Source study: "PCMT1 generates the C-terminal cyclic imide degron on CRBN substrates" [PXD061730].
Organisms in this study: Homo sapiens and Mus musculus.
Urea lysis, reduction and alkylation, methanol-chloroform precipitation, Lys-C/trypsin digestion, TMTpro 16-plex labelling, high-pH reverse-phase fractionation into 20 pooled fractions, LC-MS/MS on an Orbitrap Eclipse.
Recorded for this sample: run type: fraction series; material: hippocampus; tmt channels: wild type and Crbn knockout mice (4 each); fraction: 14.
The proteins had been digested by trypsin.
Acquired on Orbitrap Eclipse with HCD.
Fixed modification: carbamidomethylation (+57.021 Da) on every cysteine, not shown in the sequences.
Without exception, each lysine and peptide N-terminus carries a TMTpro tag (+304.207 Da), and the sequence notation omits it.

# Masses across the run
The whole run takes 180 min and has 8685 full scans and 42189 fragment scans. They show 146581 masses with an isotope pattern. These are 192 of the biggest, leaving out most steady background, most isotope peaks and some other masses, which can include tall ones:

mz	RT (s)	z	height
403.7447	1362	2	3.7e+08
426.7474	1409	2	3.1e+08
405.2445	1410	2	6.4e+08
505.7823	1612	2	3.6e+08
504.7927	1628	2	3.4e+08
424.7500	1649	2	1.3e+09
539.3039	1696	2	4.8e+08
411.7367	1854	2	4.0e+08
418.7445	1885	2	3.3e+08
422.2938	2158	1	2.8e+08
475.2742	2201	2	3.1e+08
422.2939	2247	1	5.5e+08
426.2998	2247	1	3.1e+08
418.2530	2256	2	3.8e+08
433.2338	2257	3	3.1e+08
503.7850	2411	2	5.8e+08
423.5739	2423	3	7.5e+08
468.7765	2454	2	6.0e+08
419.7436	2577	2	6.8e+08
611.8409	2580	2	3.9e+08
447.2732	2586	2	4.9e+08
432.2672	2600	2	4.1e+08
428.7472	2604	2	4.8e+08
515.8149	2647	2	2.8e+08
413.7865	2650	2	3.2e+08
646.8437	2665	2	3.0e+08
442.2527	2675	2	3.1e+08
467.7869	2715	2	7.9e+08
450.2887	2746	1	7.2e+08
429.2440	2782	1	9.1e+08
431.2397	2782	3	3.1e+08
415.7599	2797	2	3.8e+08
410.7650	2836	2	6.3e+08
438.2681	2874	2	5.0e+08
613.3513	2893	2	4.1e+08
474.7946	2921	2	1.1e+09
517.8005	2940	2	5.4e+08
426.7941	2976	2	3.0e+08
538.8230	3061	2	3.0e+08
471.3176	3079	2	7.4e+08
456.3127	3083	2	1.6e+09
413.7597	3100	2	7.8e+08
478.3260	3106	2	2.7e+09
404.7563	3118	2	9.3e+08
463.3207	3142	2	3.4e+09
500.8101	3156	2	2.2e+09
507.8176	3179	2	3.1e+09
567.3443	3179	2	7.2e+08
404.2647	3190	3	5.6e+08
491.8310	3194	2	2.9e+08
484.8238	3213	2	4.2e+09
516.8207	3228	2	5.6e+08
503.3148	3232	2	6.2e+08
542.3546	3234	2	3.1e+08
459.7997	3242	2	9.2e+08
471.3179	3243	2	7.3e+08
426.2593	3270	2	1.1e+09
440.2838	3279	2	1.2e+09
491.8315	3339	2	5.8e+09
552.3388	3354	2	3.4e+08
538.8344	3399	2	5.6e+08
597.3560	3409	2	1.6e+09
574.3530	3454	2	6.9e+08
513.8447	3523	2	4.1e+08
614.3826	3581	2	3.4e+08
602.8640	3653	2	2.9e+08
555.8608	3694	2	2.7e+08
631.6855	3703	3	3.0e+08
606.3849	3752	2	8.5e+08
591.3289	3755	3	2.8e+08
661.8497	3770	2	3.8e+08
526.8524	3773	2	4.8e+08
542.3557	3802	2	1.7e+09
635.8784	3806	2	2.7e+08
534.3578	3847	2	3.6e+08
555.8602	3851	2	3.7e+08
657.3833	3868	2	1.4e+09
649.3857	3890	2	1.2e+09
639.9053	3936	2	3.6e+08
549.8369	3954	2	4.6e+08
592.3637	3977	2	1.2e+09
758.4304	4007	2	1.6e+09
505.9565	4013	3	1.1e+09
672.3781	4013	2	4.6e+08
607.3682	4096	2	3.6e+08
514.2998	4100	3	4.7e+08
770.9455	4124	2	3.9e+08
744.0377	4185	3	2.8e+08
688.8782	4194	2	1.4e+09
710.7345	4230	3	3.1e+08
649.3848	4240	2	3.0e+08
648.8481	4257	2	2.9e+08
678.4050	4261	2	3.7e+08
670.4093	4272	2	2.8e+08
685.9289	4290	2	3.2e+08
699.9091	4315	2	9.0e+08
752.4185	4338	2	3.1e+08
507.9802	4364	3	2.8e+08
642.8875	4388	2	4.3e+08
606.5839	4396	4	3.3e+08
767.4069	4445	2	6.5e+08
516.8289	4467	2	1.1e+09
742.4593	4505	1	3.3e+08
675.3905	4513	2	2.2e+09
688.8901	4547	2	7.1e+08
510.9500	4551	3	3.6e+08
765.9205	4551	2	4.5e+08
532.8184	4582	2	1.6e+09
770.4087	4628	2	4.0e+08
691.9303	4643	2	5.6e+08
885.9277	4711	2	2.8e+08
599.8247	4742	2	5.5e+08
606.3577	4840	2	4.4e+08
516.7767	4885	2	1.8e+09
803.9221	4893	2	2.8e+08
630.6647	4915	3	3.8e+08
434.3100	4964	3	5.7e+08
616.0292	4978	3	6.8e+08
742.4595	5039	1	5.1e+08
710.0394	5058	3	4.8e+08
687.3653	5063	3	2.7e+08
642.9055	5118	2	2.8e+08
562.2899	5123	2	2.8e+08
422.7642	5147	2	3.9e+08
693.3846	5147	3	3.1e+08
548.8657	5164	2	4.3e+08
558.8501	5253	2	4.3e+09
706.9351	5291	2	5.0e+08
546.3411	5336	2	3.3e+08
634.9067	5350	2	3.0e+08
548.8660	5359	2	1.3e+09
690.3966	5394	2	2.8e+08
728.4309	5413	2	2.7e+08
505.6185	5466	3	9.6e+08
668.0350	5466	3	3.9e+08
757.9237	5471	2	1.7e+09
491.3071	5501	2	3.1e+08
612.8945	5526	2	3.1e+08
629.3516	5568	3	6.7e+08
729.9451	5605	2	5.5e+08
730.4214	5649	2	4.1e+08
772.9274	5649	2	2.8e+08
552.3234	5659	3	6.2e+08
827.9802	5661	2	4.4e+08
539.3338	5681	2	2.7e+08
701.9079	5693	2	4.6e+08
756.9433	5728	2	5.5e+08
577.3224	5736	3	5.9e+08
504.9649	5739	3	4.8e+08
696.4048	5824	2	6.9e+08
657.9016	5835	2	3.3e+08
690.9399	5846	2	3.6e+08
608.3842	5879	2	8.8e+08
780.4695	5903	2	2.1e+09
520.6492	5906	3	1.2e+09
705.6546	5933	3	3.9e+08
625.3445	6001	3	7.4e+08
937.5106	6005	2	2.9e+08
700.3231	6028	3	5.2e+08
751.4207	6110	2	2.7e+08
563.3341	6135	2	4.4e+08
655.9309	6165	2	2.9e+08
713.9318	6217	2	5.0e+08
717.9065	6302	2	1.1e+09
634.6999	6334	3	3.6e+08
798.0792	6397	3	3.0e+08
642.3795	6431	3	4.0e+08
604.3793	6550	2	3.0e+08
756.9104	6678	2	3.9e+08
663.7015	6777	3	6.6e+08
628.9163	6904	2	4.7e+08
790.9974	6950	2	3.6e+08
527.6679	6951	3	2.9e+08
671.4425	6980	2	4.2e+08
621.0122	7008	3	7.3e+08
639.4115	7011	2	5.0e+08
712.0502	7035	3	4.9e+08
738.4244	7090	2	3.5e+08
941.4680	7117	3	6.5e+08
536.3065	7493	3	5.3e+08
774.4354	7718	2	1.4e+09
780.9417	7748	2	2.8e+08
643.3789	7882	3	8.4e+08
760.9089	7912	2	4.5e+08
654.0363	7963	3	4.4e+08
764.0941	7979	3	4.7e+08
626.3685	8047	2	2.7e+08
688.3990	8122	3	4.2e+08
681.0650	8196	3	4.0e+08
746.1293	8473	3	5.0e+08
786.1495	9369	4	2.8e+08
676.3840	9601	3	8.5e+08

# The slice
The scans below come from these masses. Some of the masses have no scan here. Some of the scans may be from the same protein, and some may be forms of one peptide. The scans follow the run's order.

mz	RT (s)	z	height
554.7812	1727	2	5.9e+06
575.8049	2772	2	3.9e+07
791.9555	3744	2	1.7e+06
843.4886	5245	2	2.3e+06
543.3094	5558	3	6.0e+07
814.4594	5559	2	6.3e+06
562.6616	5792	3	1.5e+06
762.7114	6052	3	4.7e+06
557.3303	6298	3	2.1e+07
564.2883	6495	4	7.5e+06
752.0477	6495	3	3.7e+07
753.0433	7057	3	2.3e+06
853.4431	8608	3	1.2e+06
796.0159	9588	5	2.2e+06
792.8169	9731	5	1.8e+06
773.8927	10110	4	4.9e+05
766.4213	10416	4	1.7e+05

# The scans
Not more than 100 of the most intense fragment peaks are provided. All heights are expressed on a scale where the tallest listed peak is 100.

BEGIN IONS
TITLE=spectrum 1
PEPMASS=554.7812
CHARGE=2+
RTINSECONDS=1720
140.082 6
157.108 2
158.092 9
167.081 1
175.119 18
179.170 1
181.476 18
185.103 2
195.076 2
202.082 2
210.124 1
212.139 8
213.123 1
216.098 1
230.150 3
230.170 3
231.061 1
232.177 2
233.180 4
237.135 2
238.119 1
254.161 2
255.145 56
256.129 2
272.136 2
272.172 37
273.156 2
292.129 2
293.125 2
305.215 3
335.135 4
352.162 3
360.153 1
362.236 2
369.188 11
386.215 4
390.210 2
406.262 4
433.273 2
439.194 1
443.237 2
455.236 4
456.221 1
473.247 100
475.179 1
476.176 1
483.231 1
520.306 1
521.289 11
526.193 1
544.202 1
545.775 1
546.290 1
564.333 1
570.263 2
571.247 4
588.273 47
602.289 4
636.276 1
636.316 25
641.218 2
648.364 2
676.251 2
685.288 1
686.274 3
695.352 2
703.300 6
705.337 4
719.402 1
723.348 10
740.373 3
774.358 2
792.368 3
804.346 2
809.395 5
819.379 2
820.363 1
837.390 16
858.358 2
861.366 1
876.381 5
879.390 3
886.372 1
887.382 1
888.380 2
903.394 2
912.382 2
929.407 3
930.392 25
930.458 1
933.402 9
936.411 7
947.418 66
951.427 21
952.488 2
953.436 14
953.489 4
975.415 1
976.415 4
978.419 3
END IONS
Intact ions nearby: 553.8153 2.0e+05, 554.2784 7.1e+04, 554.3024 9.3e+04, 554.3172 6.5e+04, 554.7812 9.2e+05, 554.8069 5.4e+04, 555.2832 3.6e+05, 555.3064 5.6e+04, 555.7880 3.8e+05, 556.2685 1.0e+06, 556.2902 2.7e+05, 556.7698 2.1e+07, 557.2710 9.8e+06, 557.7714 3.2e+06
Ions assigned: y1 +R at 175.119, y2 +P at 272.172, y3 +N at 386.215, y4 +S at 473.247, y5 +D at 588.273, y6 +D at 703.300, b1 +T at 406.262, b2 +D at 521.289, b3 +D at 636.316, b4 +S at 723.348, b5 +N at 837.390, y1-H2O at 157.108, y1-NH3 at 158.092, y2-H2O at 254.161, y2-NH3 at 255.145, y3-NH3 at 369.188, y4-H2O at 455.236, y4-NH3 at 456.221, y5-H2O at 570.263, y5-NH3 at 571.247, y6-H2O at 685.288, y6-NH3 at 686.274, b4-H2O at 705.337, b5-H2O at 819.379, b5-NH3 at 820.363, a4 at 695.352, a5 at 809.395, p-H2O²⁺ at 545.775, internal SN at 202.082, internal DD at 231.061, cleaved tag at 305.215
Best hit: TDDSNPR (0.99)
Source protein: WD repeat-containing protein 70 (Wdr70, Q3TWF6)

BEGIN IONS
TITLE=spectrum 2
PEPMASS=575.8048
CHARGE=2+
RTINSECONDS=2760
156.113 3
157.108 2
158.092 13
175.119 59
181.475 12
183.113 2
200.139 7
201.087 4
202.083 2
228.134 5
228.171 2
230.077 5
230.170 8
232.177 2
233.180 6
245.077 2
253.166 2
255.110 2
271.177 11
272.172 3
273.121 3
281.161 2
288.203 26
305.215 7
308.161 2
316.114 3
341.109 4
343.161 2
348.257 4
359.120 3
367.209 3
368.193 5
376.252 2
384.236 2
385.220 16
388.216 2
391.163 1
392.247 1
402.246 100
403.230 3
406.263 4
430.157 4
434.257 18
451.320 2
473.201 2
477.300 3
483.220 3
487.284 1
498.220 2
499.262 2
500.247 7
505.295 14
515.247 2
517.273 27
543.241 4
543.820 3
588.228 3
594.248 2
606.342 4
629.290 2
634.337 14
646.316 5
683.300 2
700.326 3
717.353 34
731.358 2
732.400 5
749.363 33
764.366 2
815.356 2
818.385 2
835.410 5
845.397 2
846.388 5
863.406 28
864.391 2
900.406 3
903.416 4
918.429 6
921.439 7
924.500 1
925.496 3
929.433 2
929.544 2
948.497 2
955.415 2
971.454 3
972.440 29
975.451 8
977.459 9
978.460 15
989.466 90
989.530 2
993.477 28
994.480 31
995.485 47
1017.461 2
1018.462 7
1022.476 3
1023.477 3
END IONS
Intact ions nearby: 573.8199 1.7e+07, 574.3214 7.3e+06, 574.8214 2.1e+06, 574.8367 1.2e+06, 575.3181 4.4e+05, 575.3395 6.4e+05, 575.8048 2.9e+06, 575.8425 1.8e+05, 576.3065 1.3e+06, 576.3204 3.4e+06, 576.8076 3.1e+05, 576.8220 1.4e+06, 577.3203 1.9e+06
Ions assigned: y1 +R at 175.119, y2 +I at 288.203, y3 +N at 402.246, y4 +D at 517.273, y5 +E at 646.316, y6 +A at 717.353, b1 +E at 434.257, b2 +A at 505.295, b3 +E at 634.337, b4 +D at 749.363, b5 +N at 863.406, y1-H2O at 157.108, y1-NH3 at 158.092, y2-NH3 at 271.177, y3-H2O at 384.236, y3-NH3 at 385.220, y4-H2O at 499.262, y4-NH3 at 500.247, y5-NH3 at 629.290, y6-NH3 at 700.326, b2-H2O at 487.284, b4-H2O at 731.358, b5-H2O at 845.397, b5-NH3 at 846.388, a1 at 406.263, a2 at 477.300, a3 at 606.342, a5 at 835.410, internal NI-CO at 200.139, internal AE at 201.087, internal DN-CO at 202.083, internal NI at 228.134, internal DN at 230.077, internal ED at 245.077, internal AED at 316.114, internal EDN-H2O at 341.109, internal DNI at 343.161, internal EDN at 359.120, internal AEDN at 430.157, cleaved tag at 305.215
Best hit: EAEDNIR (0.50) or EAEDNLR (0.50)
The sequence fits with Ile and with Leu.
Source protein: Asparagine--tRNA ligase, cytoplasmic (Nars1, Q8BP47) (or a close relative)

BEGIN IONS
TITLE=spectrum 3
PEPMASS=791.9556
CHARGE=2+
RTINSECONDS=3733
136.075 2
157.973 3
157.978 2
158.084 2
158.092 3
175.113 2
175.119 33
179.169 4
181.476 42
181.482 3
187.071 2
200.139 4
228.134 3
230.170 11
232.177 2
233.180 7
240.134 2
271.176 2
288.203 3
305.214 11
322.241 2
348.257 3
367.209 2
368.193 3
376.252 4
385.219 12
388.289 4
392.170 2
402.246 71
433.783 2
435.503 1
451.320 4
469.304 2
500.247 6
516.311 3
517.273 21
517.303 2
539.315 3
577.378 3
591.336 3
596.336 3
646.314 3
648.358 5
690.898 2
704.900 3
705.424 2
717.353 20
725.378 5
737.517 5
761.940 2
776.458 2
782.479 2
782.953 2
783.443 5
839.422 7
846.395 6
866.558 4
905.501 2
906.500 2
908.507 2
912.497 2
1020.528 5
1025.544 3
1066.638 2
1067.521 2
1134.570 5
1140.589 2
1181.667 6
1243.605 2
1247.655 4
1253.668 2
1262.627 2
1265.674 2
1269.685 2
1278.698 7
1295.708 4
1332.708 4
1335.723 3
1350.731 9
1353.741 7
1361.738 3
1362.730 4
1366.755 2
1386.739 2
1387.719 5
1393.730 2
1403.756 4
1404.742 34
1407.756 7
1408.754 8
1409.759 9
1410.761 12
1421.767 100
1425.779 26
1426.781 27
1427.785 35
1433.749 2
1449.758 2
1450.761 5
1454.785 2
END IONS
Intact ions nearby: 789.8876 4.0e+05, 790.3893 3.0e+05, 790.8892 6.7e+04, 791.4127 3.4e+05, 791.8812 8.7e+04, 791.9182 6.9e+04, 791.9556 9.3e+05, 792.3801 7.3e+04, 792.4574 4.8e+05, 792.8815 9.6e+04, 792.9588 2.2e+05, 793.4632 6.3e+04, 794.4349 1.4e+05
Ions assigned: y1 +R at 175.119, y2 +L at 288.203, y3 +N at 402.246, y4 +D at 517.273, y5 +E at 646.314, y6 +A at 717.353, y7 +E at 846.395, b1 +K at 737.517, b2 +E at 866.558, b4 +AE at 1066.638, b5 +D at 1181.667, b5²⁺ at 591.336, b6 +N at 1295.708, b6²⁺ at 648.358, b7²⁺ +L at 704.900, y1-NH3 at 158.092, y2-NH3 at 271.176, y3-NH3 at 385.219, y4-NH3 at 500.247, p-H2O²⁺ at 782.953, p-NH3²⁺ at 783.443, cleaved tag at 305.214
Best hit: KEAEDNLR (0.50) or KEAEDNIR (0.50)
The sequence fits with Ile and with Leu.
Source protein: Asparagine--tRNA ligase, cytoplasmic (Nars1, Q8BP47) (or a close relative)

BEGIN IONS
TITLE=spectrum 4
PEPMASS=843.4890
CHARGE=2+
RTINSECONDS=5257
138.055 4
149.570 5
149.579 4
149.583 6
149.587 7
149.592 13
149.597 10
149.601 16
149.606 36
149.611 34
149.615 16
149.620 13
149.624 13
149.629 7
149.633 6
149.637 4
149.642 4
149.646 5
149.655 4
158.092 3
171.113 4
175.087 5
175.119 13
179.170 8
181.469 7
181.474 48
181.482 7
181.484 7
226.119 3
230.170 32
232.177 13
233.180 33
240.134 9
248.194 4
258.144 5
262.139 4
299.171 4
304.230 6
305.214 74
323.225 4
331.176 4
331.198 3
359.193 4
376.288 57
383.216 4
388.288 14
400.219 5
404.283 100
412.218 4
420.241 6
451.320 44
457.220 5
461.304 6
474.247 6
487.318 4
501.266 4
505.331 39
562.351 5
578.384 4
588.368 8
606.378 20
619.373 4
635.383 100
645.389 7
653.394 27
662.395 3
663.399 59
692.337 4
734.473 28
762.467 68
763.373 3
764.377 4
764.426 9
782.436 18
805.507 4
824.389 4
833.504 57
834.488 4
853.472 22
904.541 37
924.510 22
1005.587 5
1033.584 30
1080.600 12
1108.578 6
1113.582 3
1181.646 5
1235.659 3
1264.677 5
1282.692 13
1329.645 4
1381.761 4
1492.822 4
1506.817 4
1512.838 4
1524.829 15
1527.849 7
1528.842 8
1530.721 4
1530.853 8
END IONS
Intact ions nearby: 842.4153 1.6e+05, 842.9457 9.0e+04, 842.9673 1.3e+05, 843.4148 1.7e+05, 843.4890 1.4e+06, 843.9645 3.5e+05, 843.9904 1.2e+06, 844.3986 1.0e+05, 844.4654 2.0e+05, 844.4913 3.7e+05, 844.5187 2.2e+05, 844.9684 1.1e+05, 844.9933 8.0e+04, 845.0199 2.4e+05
Ions assigned: y1 +K at 451.320, y2 +W[Oxidation] at 653.394, y3 +E at 782.436, y4 +A at 853.472, y5 +A at 924.510, y7 +GV at 1080.600, y8 +T at 1181.646, y9 +T at 1282.692, b1 +V at 404.283, b2 +T at 505.331, b3 +T at 606.378, b4 +G at 663.399, b5 +V at 762.467, b6 +A at 833.504, b7 +A at 904.541, b8 +E at 1033.584, b9 +W[Oxidation] at 1235.659, y2-H2O at 635.383, y3-H2O at 764.426, y9-H2O at 1264.677, b2-H2O at 487.318, b3-H2O at 588.368, b4-H2O at 645.389, a1 at 376.288, a3 at 578.384, a5 at 734.473, a6 at 805.507, a8 at 1005.587, p-H2O²⁺ at 834.488, internal VA at 171.113, internal TGV-H2O at 240.134, internal TGV at 258.144, internal GVAA at 299.171, internal TTGV at 359.193, cleaved tag at 305.214
Best hit: VTTGVAAEW[Oxidation]K (0.90)
Source protein: NADH-ubiquinone oxidoreductase 75 kDa subunit, mitochondrial (Ndufs1, Q91VD9)

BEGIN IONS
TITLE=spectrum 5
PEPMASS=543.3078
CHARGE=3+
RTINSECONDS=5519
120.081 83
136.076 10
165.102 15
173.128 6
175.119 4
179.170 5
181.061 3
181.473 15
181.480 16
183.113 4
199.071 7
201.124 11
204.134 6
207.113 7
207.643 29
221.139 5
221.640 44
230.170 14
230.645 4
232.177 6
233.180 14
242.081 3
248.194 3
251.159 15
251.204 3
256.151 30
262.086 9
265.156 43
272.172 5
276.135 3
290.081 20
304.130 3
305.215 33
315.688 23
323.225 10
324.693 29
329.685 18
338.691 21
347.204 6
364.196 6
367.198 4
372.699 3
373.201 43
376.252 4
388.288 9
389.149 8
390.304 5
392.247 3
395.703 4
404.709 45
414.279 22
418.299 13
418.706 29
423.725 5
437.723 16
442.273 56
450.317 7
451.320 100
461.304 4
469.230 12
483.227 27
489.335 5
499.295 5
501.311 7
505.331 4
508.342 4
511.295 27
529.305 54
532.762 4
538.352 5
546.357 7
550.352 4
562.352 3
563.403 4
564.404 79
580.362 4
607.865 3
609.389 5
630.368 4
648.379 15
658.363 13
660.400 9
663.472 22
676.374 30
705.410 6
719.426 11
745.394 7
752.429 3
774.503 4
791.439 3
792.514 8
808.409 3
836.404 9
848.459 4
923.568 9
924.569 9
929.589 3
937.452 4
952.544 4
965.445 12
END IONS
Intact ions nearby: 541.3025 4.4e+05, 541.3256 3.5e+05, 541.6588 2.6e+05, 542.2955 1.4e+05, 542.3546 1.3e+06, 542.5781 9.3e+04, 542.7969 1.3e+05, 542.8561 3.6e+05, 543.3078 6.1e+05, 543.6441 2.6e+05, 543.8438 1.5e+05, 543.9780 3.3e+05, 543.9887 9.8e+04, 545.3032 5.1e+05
Ions assigned: y1 +K at 451.320, y2 +L at 564.404, y3 +V at 663.472, y4 +E at 792.514, y5 +C at 952.544, b1 +H at 442.273, b1²⁺ at 221.640, b2 +S at 529.305, b2²⁺ at 265.156, b3 +F at 676.374, b3²⁺ at 338.691, b4 +C at 836.404, b4²⁺ at 418.706, b5 +E at 965.445, b5²⁺ at 483.227, b6²⁺ +V at 532.762, y4-H2O at 774.503, b2-H2O at 511.295, b2-H2O²⁺ at 256.151, b3-H2O at 658.363, b3-H2O²⁺ at 329.685, a1 at 414.279, a2 at 501.311, a3 at 648.379, a4 at 808.409, a5 at 937.452, internal CE-CO at 262.086, internal CE at 290.081, internal CEV at 389.149, immonium F at 120.081, cleaved tag at 305.215
Best hit: HSFCEVLK (0.99)
Source protein: NADH-ubiquinone oxidoreductase 75 kDa subunit, mitochondrial (Ndufs1, Q91VD9)

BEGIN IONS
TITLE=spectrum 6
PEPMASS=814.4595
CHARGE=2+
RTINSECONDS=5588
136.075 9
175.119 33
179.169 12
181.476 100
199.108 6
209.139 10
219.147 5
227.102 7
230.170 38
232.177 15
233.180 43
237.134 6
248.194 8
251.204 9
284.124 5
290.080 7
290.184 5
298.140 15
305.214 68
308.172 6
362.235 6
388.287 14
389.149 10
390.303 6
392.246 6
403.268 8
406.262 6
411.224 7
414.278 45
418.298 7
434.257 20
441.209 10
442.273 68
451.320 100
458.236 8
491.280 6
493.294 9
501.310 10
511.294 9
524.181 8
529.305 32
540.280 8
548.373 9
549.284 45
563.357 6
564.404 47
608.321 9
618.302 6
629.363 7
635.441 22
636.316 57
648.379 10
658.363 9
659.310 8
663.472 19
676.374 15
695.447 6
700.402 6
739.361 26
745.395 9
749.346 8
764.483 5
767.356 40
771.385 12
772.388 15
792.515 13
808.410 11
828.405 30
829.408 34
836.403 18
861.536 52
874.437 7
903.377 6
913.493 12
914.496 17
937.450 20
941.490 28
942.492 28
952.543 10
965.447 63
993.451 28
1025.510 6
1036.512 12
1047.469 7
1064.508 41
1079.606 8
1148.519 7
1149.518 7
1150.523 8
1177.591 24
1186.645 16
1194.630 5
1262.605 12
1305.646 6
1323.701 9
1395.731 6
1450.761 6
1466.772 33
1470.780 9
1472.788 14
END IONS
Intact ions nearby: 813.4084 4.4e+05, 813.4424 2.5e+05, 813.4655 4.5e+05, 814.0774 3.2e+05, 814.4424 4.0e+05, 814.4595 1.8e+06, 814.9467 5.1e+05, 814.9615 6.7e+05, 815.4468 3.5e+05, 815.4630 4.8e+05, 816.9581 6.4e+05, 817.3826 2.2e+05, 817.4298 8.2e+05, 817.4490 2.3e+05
Same neutral mass as scan 5, in a different charge state. Recurring here: that scan's b3, b4, b5, y1, y2, y3, y4 and y5.
Ions assigned: y1 +K at 451.320, y2 +L at 564.404, y3 +V at 663.472, y4 +E at 792.515, y5 +C at 952.543, y7 +SF at 1186.645, b1 +H at 442.273, b2 +S at 529.305, b3 +F at 676.374, b4 +C at 836.403, b5 +E at 965.447, b6 +V at 1064.508, b7 +L at 1177.591, b2-H2O at 511.294, b3-H2O at 658.363, a1 at 414.278, a2 at 501.310, a3 at 648.379, a4 at 808.410, a5 at 937.450, internal CEV at 389.149, internal SFCE at 524.181, cleaved tag at 305.214
Best hit: HSFCEVLK (0.99)
Source protein: NADH-ubiquinone oxidoreductase 75 kDa subunit, mitochondrial (Ndufs1, Q91VD9)

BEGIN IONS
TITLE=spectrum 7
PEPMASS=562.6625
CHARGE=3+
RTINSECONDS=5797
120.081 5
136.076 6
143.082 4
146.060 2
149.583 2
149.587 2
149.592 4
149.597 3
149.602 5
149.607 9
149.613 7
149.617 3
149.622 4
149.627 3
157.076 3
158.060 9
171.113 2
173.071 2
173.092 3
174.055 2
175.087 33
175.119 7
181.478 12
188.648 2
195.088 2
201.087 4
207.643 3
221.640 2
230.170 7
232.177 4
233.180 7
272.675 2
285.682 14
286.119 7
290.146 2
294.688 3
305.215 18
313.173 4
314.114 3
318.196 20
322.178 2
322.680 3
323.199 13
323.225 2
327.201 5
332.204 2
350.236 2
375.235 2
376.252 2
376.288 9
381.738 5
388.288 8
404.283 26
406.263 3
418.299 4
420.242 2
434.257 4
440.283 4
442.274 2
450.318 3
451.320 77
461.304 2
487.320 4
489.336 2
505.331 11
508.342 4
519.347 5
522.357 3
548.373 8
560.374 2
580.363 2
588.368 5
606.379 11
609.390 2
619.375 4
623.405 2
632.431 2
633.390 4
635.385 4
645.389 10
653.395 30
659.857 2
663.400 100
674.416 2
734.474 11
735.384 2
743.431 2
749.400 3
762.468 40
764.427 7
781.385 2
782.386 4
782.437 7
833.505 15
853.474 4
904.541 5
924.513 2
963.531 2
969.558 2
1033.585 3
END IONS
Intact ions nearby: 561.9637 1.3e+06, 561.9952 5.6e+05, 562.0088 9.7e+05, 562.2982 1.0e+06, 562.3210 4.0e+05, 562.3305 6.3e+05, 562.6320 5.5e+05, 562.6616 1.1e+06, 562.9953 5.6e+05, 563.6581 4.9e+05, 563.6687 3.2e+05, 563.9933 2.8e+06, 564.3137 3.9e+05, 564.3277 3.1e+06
Same neutral mass as scan 4, in a different charge state, but 9 min later. The peaks in common include that scan's b6, b7, b8, y1, y2, y3, y4 and y5.
Ions assigned: y1 +K at 451.320, y2 +W[Oxidation] at 653.395, y2²⁺ at 327.201, y3 +E at 782.437, y4 +A at 853.474, y5 +A at 924.513, b1 +V at 404.283, b2 +T at 505.331, b3 +T at 606.379, b4 +G at 663.400, b5 +V at 762.468, b6 +A at 833.505, b7 +A at 904.541, b8 +E at 1033.585, y2-H2O at 635.385, y3-H2O at 764.427, b2-H2O at 487.320, b3-H2O at 588.368, b4-H2O at 645.389, a1 at 376.288, a5 at 734.474, internal AA at 143.082, internal VA at 171.113, internal AE-CO at 173.092, internal AE at 201.087, cleaved tag at 305.215
Best hit: VTTGVAAEW[Oxidation]K (0.90)
Source protein: NADH-ubiquinone oxidoreductase 75 kDa subunit, mitochondrial (Ndufs1, Q91VD9)

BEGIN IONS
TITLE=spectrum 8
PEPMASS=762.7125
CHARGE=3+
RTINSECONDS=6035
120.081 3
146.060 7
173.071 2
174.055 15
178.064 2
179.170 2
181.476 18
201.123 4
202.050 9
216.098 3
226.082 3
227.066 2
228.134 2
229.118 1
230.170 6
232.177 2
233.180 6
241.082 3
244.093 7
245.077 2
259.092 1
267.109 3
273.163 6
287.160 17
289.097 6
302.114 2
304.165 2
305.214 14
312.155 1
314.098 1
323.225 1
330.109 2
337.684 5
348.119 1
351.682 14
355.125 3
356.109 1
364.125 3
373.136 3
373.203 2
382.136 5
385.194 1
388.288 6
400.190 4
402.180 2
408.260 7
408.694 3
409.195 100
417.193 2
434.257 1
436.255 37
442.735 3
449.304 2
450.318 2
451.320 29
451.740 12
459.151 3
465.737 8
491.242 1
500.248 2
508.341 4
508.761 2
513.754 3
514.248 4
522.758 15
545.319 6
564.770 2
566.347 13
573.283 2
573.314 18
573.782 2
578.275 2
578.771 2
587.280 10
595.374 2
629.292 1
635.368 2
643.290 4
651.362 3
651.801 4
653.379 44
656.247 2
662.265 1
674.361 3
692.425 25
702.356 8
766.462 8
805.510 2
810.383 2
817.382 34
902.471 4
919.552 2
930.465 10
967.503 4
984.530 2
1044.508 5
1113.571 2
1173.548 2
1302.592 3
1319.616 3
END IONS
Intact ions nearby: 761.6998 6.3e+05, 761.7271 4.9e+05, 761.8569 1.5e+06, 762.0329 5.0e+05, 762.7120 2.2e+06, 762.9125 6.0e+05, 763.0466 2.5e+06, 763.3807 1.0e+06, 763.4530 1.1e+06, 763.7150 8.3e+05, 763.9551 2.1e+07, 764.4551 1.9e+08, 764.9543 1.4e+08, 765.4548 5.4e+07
Ions assigned: y1 +K at 451.320, y2 +D at 566.347, y3 +S at 653.379, y4 +I at 766.462, y5 +W[Dioxidation] at 984.530, y6 +E at 1113.571, b1 +M at 436.255, b2 +H at 573.314, b2²⁺ at 287.160, b3 +E at 702.356, b3²⁺ at 351.682, b4 +D at 817.382, b4²⁺ at 409.195, b5 +I at 930.465, b5²⁺ at 465.737, b6 +N at 1044.508, b6²⁺ at 522.758, b7 +E at 1173.548, b7²⁺ at 587.280, b8 +E at 1302.592, b8²⁺ at 651.801, y3-H2O at 635.368, y5-NH3 at 967.503, b4-H2O²⁺ at 400.190, b6-H2O²⁺ at 513.754, b6-NH3²⁺ at 514.248, b7-H2O²⁺ at 578.275, b7-NH3²⁺ at 578.771, b8-NH3²⁺ at 643.290, a1 at 408.260, a2 at 545.319, a3 at 674.361, a5 at 902.471, internal IS at 201.123, internal NE-CO at 216.098, internal NE-H2O at 226.082, internal ED-H2O at 227.066, internal IN at 228.134, internal DI at 229.118, internal EE-H2O at 241.082, internal NE at 244.093, internal ED at 245.077, internal EE at 259.092, internal HE at 267.109, internal EW[Dioxidation]-H2O at 330.109, internal EW[Dioxidation] at 348.119, internal NEE-H2O at 355.125, internal HED-H2O at 364.125, internal NEE at 373.136, internal HED at 382.136, cleaved tag at 305.214
Best hit: MHEDINEEW[Dioxidation]ISDK (0.90)
Source protein: NADH-ubiquinone oxidoreductase 75 kDa subunit, mitochondrial (Ndufs1, Q91VD9)

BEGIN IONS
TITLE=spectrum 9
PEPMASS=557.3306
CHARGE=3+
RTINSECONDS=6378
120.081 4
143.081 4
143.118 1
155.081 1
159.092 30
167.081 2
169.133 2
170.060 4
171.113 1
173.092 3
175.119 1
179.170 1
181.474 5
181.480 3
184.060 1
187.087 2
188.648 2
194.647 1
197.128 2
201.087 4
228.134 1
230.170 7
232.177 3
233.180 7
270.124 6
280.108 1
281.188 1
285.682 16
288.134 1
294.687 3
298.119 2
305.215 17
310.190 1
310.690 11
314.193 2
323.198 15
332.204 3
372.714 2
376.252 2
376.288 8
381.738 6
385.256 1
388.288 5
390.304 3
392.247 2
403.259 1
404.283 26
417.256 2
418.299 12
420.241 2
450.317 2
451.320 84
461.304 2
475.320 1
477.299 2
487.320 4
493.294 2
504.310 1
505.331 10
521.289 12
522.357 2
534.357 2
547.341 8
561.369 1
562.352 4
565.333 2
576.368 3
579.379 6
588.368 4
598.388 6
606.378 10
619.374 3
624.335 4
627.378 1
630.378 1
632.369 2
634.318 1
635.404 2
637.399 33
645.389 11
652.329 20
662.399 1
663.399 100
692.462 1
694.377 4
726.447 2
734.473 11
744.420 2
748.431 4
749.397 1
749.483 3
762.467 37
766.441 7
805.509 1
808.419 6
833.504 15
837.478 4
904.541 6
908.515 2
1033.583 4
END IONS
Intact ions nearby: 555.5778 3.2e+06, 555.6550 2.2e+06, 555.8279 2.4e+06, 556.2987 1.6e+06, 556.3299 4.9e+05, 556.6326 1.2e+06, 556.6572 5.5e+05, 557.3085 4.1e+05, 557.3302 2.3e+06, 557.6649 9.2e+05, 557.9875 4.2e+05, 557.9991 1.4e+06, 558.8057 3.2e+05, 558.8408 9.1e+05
Relative to scan 4, the neutral mass is about 15.99 Da lighter. Recurring here: that scan's b2, b3, b4, b5, b6, b7, b8 and y1. Shifted by that mass: scan 4's y2 to 637.399, y3 to 766.441, y4 to 837.478, y5 to 908.515.
Ions assigned: y1 +K at 451.320, y2 +W at 637.399, y3 +E at 766.441, y4 +A at 837.478, y5 +A at 908.515, b1 +V at 404.283, b2 +T at 505.331, b3 +T at 606.378, b4 +G at 663.399, b5 +V at 762.467, b6 +A at 833.504, b7 +A at 904.541, b8 +E at 1033.583, y2-NH3²⁺ at 310.690, y3-H2O at 748.431, b2-H2O at 487.320, b3-H2O at 588.368, b4-H2O at 645.389, a1 at 376.288, a4 at 635.404, a5 at 734.473, a6 at 805.509, internal AA at 143.081, internal VA-CO at 143.118, internal VA at 171.113, internal AE-CO at 173.092, internal AE at 201.087, internal GVA at 228.134, immonium W at 159.092, cleaved tag at 305.215
Best hit: VTTGVAAEWK (0.99)
Source protein: NADH-ubiquinone oxidoreductase 75 kDa subunit, mitochondrial (Ndufs1, Q91VD9)

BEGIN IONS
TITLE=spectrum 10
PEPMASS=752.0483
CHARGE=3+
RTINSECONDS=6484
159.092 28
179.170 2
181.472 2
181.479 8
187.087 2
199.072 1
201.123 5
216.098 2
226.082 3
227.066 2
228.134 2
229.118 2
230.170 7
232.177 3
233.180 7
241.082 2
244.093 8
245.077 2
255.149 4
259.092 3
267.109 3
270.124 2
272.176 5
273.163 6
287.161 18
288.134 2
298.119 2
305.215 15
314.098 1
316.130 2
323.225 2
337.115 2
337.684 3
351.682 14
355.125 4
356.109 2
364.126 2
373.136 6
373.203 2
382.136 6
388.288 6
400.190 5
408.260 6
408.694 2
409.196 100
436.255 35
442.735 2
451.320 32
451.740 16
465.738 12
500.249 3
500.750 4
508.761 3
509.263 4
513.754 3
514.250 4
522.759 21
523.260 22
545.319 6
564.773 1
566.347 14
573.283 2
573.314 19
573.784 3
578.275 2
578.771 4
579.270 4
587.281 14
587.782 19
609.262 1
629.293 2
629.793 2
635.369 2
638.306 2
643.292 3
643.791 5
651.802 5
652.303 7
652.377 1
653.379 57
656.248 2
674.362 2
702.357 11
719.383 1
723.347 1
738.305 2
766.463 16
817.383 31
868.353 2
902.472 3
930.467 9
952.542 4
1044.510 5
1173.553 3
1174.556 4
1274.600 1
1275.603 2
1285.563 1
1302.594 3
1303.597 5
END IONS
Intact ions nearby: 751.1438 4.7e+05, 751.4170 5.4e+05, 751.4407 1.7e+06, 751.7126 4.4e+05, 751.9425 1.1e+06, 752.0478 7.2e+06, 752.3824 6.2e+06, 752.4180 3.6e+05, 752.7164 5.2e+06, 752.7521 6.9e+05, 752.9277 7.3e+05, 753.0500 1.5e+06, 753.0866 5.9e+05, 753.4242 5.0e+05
Against scan 8, this peptide measures about 31.99 Da lighter. Recurring here: scan 8's b7, b7²⁺, b8, b8²⁺, y1, y2, y3 and y4. Moved by the same mass: scan 8's y5 to 952.542.
Ions assigned: y1 +K at 451.320, y2 +D at 566.347, y3 +S at 653.379, y4 +I at 766.463, y5 +W at 952.542, y9²⁺ at 719.383, b1 +M at 436.255, b2 +H at 573.314, b2²⁺ at 287.161, b3 +E at 702.357, b3²⁺ at 351.682, b4 +D at 817.383, b4²⁺ at 409.196, b5 +I at 930.467, b5²⁺ at 465.738, b6 +N at 1044.510, b6²⁺ at 522.759, b7 +E at 1173.553, b7²⁺ at 587.281, b8 +E at 1302.594, b8²⁺ at 651.802, y3-H2O at 635.369, b4-H2O²⁺ at 400.190, b6-H2O²⁺ at 513.754, b6-NH3²⁺ at 514.250, b7-H2O²⁺ at 578.275, b7-NH3²⁺ at 578.771, b8-NH3 at 1285.563, b8-NH3²⁺ at 643.292, a1 at 408.260, a2 at 545.319, a3 at 674.362, a5 at 902.472, a8 at 1274.600, internal IS at 201.123, internal NE-CO at 216.098, internal NE-H2O at 226.082, internal ED-H2O at 227.066, internal IN at 228.134, internal DI at 229.118, internal EE-H2O at 241.082, internal NE at 244.093, internal ED at 245.077, internal EE at 259.092, internal HE at 267.109, internal EW-CO at 288.134, internal EW-H2O at 298.119, internal EW at 316.130, internal NEE-H2O at 355.125, internal HED-H2O at 364.126, internal NEE at 373.136, internal HED at 382.136, immonium W at 159.092, cleaved tag at 305.215, b6²⁺ isotope at 523.260, b7-NH3²⁺ isotope at 579.270, b7²⁺ isotope at 587.782, b8-NH3²⁺ isotope at 643.791, b8²⁺ isotope at 652.303, b7 isotope at 1174.556, a8 isotope at 1275.603
Best hit: MHEDINEEWISDK (0.99)
Source protein: NADH-ubiquinone oxidoreductase 75 kDa subunit, mitochondrial (Ndufs1, Q91VD9)

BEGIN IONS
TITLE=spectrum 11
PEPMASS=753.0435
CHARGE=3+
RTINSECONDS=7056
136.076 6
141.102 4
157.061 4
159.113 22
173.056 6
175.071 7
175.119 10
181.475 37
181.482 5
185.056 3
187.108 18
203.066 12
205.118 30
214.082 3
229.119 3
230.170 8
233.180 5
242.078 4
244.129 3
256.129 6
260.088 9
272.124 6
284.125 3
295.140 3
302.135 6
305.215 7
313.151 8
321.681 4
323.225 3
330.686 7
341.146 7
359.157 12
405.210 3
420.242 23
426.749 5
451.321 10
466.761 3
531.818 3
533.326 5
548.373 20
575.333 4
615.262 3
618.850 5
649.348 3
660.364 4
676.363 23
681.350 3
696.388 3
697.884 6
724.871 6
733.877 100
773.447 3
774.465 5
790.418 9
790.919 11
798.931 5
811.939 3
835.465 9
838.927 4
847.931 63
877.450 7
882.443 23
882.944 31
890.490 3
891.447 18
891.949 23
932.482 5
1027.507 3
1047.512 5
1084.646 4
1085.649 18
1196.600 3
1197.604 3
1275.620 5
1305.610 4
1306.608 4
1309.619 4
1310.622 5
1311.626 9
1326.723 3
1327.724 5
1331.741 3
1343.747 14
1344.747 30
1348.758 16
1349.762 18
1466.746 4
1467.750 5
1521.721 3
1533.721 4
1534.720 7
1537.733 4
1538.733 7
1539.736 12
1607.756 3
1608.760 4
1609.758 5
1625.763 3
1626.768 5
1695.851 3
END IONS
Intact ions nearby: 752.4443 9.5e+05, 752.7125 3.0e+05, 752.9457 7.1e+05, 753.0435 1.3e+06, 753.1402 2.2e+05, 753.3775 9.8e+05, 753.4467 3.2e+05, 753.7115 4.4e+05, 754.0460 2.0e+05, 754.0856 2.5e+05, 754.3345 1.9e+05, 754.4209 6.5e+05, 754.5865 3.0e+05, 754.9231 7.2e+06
Ions assigned: y2 +SV at 205.118, b1 +D at 420.242, b2 +L at 533.326, b3 +Y at 696.388, b4²⁺ +R at 426.749, b6²⁺ +PL at 531.818, b7²⁺ +S at 575.333, b8²⁺ +S at 618.850, b9²⁺ +D at 676.363, b10 +D at 1466.746, b10²⁺ at 733.877, b11²⁺ +L at 790.418, b12²⁺ +D at 847.931, b13²⁺ +S at 891.447, y2-H2O at 187.108, y3-H2O at 302.135, y4-H2O at 359.157, b4-NH3 at 835.465, b5-NH3²⁺ at 466.761, b10-H2O²⁺ at 724.871, b12-H2O²⁺ at 838.927, b13-H2O²⁺ at 882.443, internal SS-H2O at 157.061, internal GD at 173.056, internal SS at 175.071, internal SD-H2O at 185.056, internal SD at 203.066, internal DL at 229.119, internal GDS-H2O at 242.078, internal SVG at 244.129, internal GDS at 260.088, internal VGD at 272.124, internal PLSSDD at 615.262, immonium Y at 136.076, cleaved tag at 305.215, b11²⁺ isotope at 790.919, b13-H2O²⁺ isotope at 882.944, b13²⁺ isotope at 891.949, b10 isotope at 1467.750
Best hit: DLYRPLSSDDLDSVGDSV (0.99)
Source protein: Isoform 2 of Serine/threonine-protein kinase DCLK1 (Dclk1, Q9JLM8-2)

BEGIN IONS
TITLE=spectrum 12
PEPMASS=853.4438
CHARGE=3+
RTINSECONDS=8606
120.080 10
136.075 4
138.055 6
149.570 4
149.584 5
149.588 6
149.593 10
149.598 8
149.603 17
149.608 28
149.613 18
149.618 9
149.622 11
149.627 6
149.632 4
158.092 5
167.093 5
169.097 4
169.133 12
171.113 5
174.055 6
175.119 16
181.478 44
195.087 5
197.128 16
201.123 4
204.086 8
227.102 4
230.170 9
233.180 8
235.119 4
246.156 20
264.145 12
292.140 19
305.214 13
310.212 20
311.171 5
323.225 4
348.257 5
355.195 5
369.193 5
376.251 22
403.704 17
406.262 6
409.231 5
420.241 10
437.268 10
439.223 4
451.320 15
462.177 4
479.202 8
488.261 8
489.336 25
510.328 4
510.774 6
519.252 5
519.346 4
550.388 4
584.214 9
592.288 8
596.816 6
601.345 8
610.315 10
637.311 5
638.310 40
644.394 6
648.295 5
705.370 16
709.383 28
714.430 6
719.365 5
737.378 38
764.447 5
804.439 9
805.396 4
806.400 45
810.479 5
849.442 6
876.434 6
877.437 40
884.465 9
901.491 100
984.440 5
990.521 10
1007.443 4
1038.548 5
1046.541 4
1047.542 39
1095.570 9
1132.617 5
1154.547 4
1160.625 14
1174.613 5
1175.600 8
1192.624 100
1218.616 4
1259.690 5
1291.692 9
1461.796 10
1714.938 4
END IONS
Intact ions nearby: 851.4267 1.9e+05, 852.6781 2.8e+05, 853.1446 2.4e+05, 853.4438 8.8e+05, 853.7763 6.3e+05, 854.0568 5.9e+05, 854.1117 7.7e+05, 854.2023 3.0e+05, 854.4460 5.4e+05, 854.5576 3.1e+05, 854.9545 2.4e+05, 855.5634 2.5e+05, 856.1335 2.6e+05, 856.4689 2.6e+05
Ions assigned: y1 +R at 175.119, y4 +SGC at 479.202, y5 +L at 592.288, y6 +L at 705.370, y7 +V at 804.439, y8 +P at 901.491, y9 +H at 1038.548, b1 +D at 420.241, b2 +W[Trp->Kynurenin] at 610.315, b3 +V at 709.383, y1-NH3 at 158.092, y4-NH3 at 462.177, y8-NH3 at 884.465, y9-H2O²⁺ at 510.774, internal PVL at 310.212, internal PVLLS at 510.328, cleaved tag at 305.214
Best hit: DW[Trp->Kynurenin]VCALGVVPDHPVLLSGCR (0.90)
Source protein: Kinesin-like protein KIF21A (KIF21A, Q7Z4S6, Homo sapiens)

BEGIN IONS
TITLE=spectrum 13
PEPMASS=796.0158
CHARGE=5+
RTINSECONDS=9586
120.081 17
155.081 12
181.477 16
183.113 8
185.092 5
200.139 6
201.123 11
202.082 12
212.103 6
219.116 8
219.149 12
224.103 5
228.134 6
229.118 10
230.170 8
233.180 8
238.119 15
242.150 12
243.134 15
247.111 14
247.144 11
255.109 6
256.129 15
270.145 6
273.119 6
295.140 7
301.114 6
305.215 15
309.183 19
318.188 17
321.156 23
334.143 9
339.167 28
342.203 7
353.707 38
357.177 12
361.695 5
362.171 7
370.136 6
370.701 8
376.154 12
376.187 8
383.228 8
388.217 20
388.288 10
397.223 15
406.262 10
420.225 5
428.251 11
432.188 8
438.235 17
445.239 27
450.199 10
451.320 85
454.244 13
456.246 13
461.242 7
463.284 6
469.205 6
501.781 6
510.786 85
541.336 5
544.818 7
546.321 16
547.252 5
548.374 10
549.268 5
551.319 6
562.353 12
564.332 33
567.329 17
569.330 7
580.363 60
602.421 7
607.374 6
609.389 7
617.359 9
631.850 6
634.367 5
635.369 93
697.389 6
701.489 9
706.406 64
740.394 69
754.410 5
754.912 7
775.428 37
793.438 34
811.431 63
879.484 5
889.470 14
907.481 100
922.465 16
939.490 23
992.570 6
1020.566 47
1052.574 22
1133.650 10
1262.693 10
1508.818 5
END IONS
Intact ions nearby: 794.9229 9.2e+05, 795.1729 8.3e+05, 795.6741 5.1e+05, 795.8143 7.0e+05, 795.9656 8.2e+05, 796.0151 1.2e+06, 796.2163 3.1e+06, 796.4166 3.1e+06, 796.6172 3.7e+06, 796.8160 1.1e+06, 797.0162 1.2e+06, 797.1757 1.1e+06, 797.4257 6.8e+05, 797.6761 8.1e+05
Ions assigned: y1 +K at 451.320, y2 +E at 580.363, y3 +C at 740.394, y3²⁺ at 370.701, y4 +A at 811.431, y5 +Q at 939.490, y6 +L at 1052.574, y11²⁺ at 754.410, b1 +T at 406.262, b2 +G at 463.284, b3 +T at 564.332, b4 +A at 635.369, b5 +A at 706.406, b6 +S at 793.438, b7 +N at 907.481, b8 +L at 1020.566, b9 +I at 1133.650, b10 +E at 1262.693, b12 +VF at 1508.818, y2-H2O at 562.353, y3-H2O²⁺ at 361.695, y5-NH3 at 922.465, y5-H2O²⁺ at 461.242, b3-H2O at 546.321, b4-H2O at 617.359, b6-H2O at 775.428, b7-H2O at 889.470, a4 at 607.374, a7 at 879.484, a8 at 992.570, internal PG at 155.081, internal TV-H2O at 183.113, internal NL-CO at 200.139, internal TV at 201.123, internal SN at 202.082, internal VM[Oxidation]-CO at 219.116, internal VF-CO at 219.149, internal NL at 228.134, internal EV at 229.118, internal PGT-H2O at 238.119, internal LQ at 242.150, internal IE at 243.134, internal VM[Oxidation] at 247.111, internal VF at 247.144, internal ASN-H2O at 255.109, internal PGT at 256.129, internal ASN at 273.119, internal DGQ at 301.114, internal SVM[Oxidation] at 334.143, internal IEV at 342.203, internal PGTT at 357.177, internal FVD at 362.171, internal M[Oxidation]VE at 376.154, internal EVF at 376.187, internal SNLI at 428.251, internal PGTTV at 456.246, internal PGTTVL at 569.330, immonium F at 120.081, cleaved tag at 305.215, y11²⁺ isotope at 754.912
Best hit: TGTAASNLIEVFVDGQSVM[Oxidation]VEPGTTVLQACEK (0.70) or TGTAASNLIEVFVDGQSVMVEP[Oxidation]GTTVLQACEK (0.25)
These differ only in where the modification sits.
Source protein: NADH-ubiquinone oxidoreductase 75 kDa subunit, mitochondrial (Ndufs1, Q91VD9)

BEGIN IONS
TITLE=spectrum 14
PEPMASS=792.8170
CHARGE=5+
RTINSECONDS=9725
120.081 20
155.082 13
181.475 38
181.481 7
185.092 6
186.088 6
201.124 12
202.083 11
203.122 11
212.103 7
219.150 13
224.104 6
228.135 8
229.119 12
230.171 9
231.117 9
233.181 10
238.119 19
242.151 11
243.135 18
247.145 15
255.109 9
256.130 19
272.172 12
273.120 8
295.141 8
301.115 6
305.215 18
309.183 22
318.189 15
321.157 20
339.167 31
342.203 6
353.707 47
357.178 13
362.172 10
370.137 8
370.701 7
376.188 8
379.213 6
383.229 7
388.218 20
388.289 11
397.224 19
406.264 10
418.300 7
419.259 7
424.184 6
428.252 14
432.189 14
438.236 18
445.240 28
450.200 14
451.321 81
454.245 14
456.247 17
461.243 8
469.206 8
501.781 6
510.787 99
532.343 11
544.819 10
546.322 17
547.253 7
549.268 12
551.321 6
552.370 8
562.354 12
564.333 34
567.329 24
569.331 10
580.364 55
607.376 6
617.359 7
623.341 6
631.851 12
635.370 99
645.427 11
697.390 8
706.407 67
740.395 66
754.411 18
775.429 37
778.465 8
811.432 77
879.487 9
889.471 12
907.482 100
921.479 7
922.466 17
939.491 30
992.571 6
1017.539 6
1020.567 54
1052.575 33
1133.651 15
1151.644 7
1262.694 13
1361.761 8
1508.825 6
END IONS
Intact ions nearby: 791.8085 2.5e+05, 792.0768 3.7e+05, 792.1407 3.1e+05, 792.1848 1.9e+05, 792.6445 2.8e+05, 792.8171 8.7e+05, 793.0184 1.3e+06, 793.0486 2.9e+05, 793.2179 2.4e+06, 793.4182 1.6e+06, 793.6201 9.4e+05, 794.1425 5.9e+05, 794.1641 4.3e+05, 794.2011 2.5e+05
Ions assigned: y1 +K at 451.321, y2 +E at 580.364, y3 +C at 740.395, y3²⁺ at 370.701, y4 +A at 811.432, y5 +Q at 939.491, y6 +L at 1052.575, y7 +V at 1151.644, y11²⁺ at 754.411, b1 +T at 406.264, b3 +GT at 564.333, b4 +A at 635.370, b5 +A at 706.407, b7 +SN at 907.482, b8 +L at 1020.567, b9 +I at 1133.651, b10 +E at 1262.694, b11 +V at 1361.761, b12 +F at 1508.825, y2-H2O at 562.354, y5-H2O at 921.479, y5-NH3 at 922.466, y5-H2O²⁺ at 461.243, b3-H2O at 546.322, b4-H2O at 617.359, b6-H2O at 775.429, b7-H2O at 889.471, a4 at 607.376, a7 at 879.487, a8 at 992.571, internal PG at 155.082, internal GQ at 186.088, internal TV at 201.124, internal SN at 202.083, internal VM-CO at 203.122, internal VF-CO at 219.150, internal NL at 228.135, internal EV at 229.119, internal VM at 231.117, internal PGT-H2O at 238.119, internal LQ at 242.151, internal IE at 243.135, internal VF at 247.145, internal ASN-H2O at 255.109, internal PGT at 256.130, internal ASN at 273.120, internal DGQ at 301.115, internal IEV at 342.203, internal PGTT at 357.178, internal FVD at 362.172, internal EVF at 376.188, internal SNLI at 428.252, internal PGTTV at 456.247, internal PGTTVL at 569.331, immonium F at 120.081, cleaved tag at 305.215
Best hit: TGTAASNLIEVFVDGQSVMVEPGTTVLQACEK (0.99)
Source protein: NADH-ubiquinone oxidoreductase 75 kDa subunit, mitochondrial (Ndufs1, Q91VD9)

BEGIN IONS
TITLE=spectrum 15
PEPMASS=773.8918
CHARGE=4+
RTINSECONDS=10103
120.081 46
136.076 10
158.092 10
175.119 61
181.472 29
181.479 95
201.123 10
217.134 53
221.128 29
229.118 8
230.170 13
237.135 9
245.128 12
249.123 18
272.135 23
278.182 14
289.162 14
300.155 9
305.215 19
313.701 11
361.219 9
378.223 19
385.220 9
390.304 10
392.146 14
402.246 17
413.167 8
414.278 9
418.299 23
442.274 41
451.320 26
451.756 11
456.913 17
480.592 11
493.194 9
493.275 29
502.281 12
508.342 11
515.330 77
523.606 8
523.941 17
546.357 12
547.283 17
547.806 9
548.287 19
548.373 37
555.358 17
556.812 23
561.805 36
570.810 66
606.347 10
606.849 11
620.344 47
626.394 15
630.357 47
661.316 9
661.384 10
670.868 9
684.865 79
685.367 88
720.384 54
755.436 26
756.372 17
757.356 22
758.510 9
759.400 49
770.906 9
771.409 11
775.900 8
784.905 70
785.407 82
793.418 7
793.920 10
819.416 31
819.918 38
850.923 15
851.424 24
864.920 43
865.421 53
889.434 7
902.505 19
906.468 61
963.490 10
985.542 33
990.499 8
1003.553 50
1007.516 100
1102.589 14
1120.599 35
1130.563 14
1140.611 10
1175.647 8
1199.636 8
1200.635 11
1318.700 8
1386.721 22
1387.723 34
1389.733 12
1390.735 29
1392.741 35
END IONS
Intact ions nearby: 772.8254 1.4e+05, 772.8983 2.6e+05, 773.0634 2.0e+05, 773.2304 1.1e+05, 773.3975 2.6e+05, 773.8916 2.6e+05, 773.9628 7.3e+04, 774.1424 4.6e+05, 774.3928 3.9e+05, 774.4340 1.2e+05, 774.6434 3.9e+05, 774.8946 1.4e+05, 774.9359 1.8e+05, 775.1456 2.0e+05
Ions assigned: y1 +R at 175.119, y2 +N at 289.162, y3 +L at 402.246, y4 +L at 515.330, y5 +D at 630.357, y6 +E at 759.400, y7 +F at 906.468, y8 +T at 1007.516, y9 +L at 1120.599, b1 +H at 442.274, b2 +L at 555.358, b2²⁺ at 278.182, b3 +A at 626.394, b3²⁺ at 313.701, b4 +E at 755.436, b4²⁺ at 378.223, b5 +F at 902.505, b5²⁺ at 451.756, b6 +T at 1003.553, b6²⁺ at 502.281, b7 +H at 1140.611, b7²⁺ at 570.810, b8²⁺ +V at 620.344, b9²⁺ +E at 684.865, b9³⁺ at 456.913, b10²⁺ +A at 720.384, b10³⁺ at 480.592, b11²⁺ +E at 784.905, b11³⁺ at 523.606, b12²⁺ +C at 864.920, y1-NH3 at 158.092, y2-NH3 at 272.135, y3-NH3 at 385.220, y7-NH3 at 889.434, y9-H2O at 1102.589, b6-H2O at 985.542, b6-H2O²⁺ at 493.275, b7-H2O²⁺ at 561.805, b11-H2O²⁺ at 775.900, a1 at 414.278, internal VE-CO at 201.123, internal PF-CO at 217.134, internal FT-CO at 221.128, internal VE at 229.118, internal HV at 237.135, internal PF at 245.128, internal FT at 249.123, internal VEA at 300.155, internal FED at 392.146, internal TFED at 493.194, immonium F at 120.081, cleaved tag at 305.215, b9²⁺ isotope at 685.367, b11²⁺ isotope at 785.407, b12²⁺ isotope at 865.421
Best hit: HLAEFTHVEAECPFLTFEDLLNR (0.99)
Source protein: Asparagine--tRNA ligase, cytoplasmic (Nars1, Q8BP47)

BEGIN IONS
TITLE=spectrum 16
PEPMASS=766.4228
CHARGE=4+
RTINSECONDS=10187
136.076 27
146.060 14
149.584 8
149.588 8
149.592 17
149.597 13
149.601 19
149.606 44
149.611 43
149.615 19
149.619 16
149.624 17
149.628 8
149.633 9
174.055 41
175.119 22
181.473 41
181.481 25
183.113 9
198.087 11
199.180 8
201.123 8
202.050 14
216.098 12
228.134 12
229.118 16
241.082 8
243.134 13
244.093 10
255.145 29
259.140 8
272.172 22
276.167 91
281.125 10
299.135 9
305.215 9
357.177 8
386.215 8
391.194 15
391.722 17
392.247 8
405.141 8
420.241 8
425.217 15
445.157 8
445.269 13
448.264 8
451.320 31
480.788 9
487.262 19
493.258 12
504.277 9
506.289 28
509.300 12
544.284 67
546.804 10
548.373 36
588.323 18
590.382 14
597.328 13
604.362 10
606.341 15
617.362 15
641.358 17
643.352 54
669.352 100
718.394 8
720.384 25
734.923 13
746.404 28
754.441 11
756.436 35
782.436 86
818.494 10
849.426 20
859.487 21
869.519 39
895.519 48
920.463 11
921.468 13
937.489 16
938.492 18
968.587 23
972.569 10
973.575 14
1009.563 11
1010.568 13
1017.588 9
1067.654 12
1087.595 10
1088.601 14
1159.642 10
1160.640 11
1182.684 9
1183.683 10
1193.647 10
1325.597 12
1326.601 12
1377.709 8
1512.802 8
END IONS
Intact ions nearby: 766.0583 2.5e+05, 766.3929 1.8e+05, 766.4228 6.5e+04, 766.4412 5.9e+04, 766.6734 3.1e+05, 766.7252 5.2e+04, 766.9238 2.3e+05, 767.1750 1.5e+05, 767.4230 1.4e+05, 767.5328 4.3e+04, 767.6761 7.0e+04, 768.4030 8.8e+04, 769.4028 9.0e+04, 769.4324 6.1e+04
Ions assigned: y1 +R at 175.119, y2 +P at 272.172, y3 +N at 386.215, y4 +T at 487.262, y5 +G at 544.284, y6 +V at 643.352, y7 +L at 756.436, y8 +L at 869.519, y9 +V at 968.587, y10 +V at 1067.654, y11 +D at 1182.684, b1 +S at 392.247, b2 +N at 506.289, b3 +Y at 669.352, b4 +L at 782.436, b5 +L at 895.519, b6 +N at 1009.563, y2-NH3 at 255.145, b8-H2O at 1193.647, a3 at 641.358, a4 at 754.441, internal AGV at 228.134, internal AGVE at 357.177, internal EEAD at 445.157, internal NYLL at 504.277, immonium Y at 136.076, cleaved tag at 305.215, b6 isotope at 1010.568, y11 isotope at 1183.683
Best hit: SNYLLNTTIAGVEEADVVLLVGTNPR (0.99)
Source protein: NADH-ubiquinone oxidoreductase 75 kDa subunit, mitochondrial (Ndufs1, Q91VD9)

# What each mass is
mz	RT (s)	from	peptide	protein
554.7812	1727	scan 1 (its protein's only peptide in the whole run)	TDDSNPR	Wdr70 (rests on one peptide)
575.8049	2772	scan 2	EAEDNIR (I or L uncertain)	Nars1 (or a close relative)
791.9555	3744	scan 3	KEAEDNLR (I or L uncertain)	Nars1 (or a close relative)
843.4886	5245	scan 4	VTTGVAAEW[Oxidation]K	Ndufs1
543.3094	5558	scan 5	HSFCEVLK	Ndufs1
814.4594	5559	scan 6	HSFCEVLK	Ndufs1
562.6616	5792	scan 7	VTTGVAAEW[Oxidation]K	Ndufs1
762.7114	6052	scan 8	MHEDINEEW[Dioxidation]ISDK	Ndufs1
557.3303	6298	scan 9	VTTGVAAEWK	Ndufs1
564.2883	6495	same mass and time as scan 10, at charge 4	MHEDINEEWISDK	Ndufs1
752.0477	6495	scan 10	MHEDINEEWISDK	Ndufs1
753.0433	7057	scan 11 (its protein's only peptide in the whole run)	DLYRPLSSDDLDSVGDSV	Dclk1 (rests on one peptide)
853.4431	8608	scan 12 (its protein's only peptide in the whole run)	DW[Trp->Kynurenin]VCALGVVPDHPVLLSGCR	KIF21A (rests on one peptide)
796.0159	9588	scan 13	TGTAASNLIEVFVDGQSVM[Oxidation]VEPGTTVLQACEK (site uncertain)	Ndufs1
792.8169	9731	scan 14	TGTAASNLIEVFVDGQSVMVEPGTTVLQACEK	Ndufs1
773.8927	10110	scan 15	HLAEFTHVEAECPFLTFEDLLNR	Nars1
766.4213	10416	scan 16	SNYLLNTTIAGVEEADVVLLVGTNPR	Ndufs1

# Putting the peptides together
- Scans 2, 3 and 15: 3 peptides of Asparagine--tRNA ligase, cytoplasmic (Nars1, Q8BP47). These scans cover residues 94-101 and 342-364 of its 559 residues. 2 of the peptides could also come from a close relative.
- Scans 4, 5, 6, 7, 8, 9, 10, 13, 14 and 16: 5 peptides of NADH-ubiquinone oxidoreductase 75 kDa subunit, mitochondrial (Ndufs1, Q91VD9). These scans cover residues 24-55, 277-289, 383-408, 460-467 and 502-511 of its 727 residues.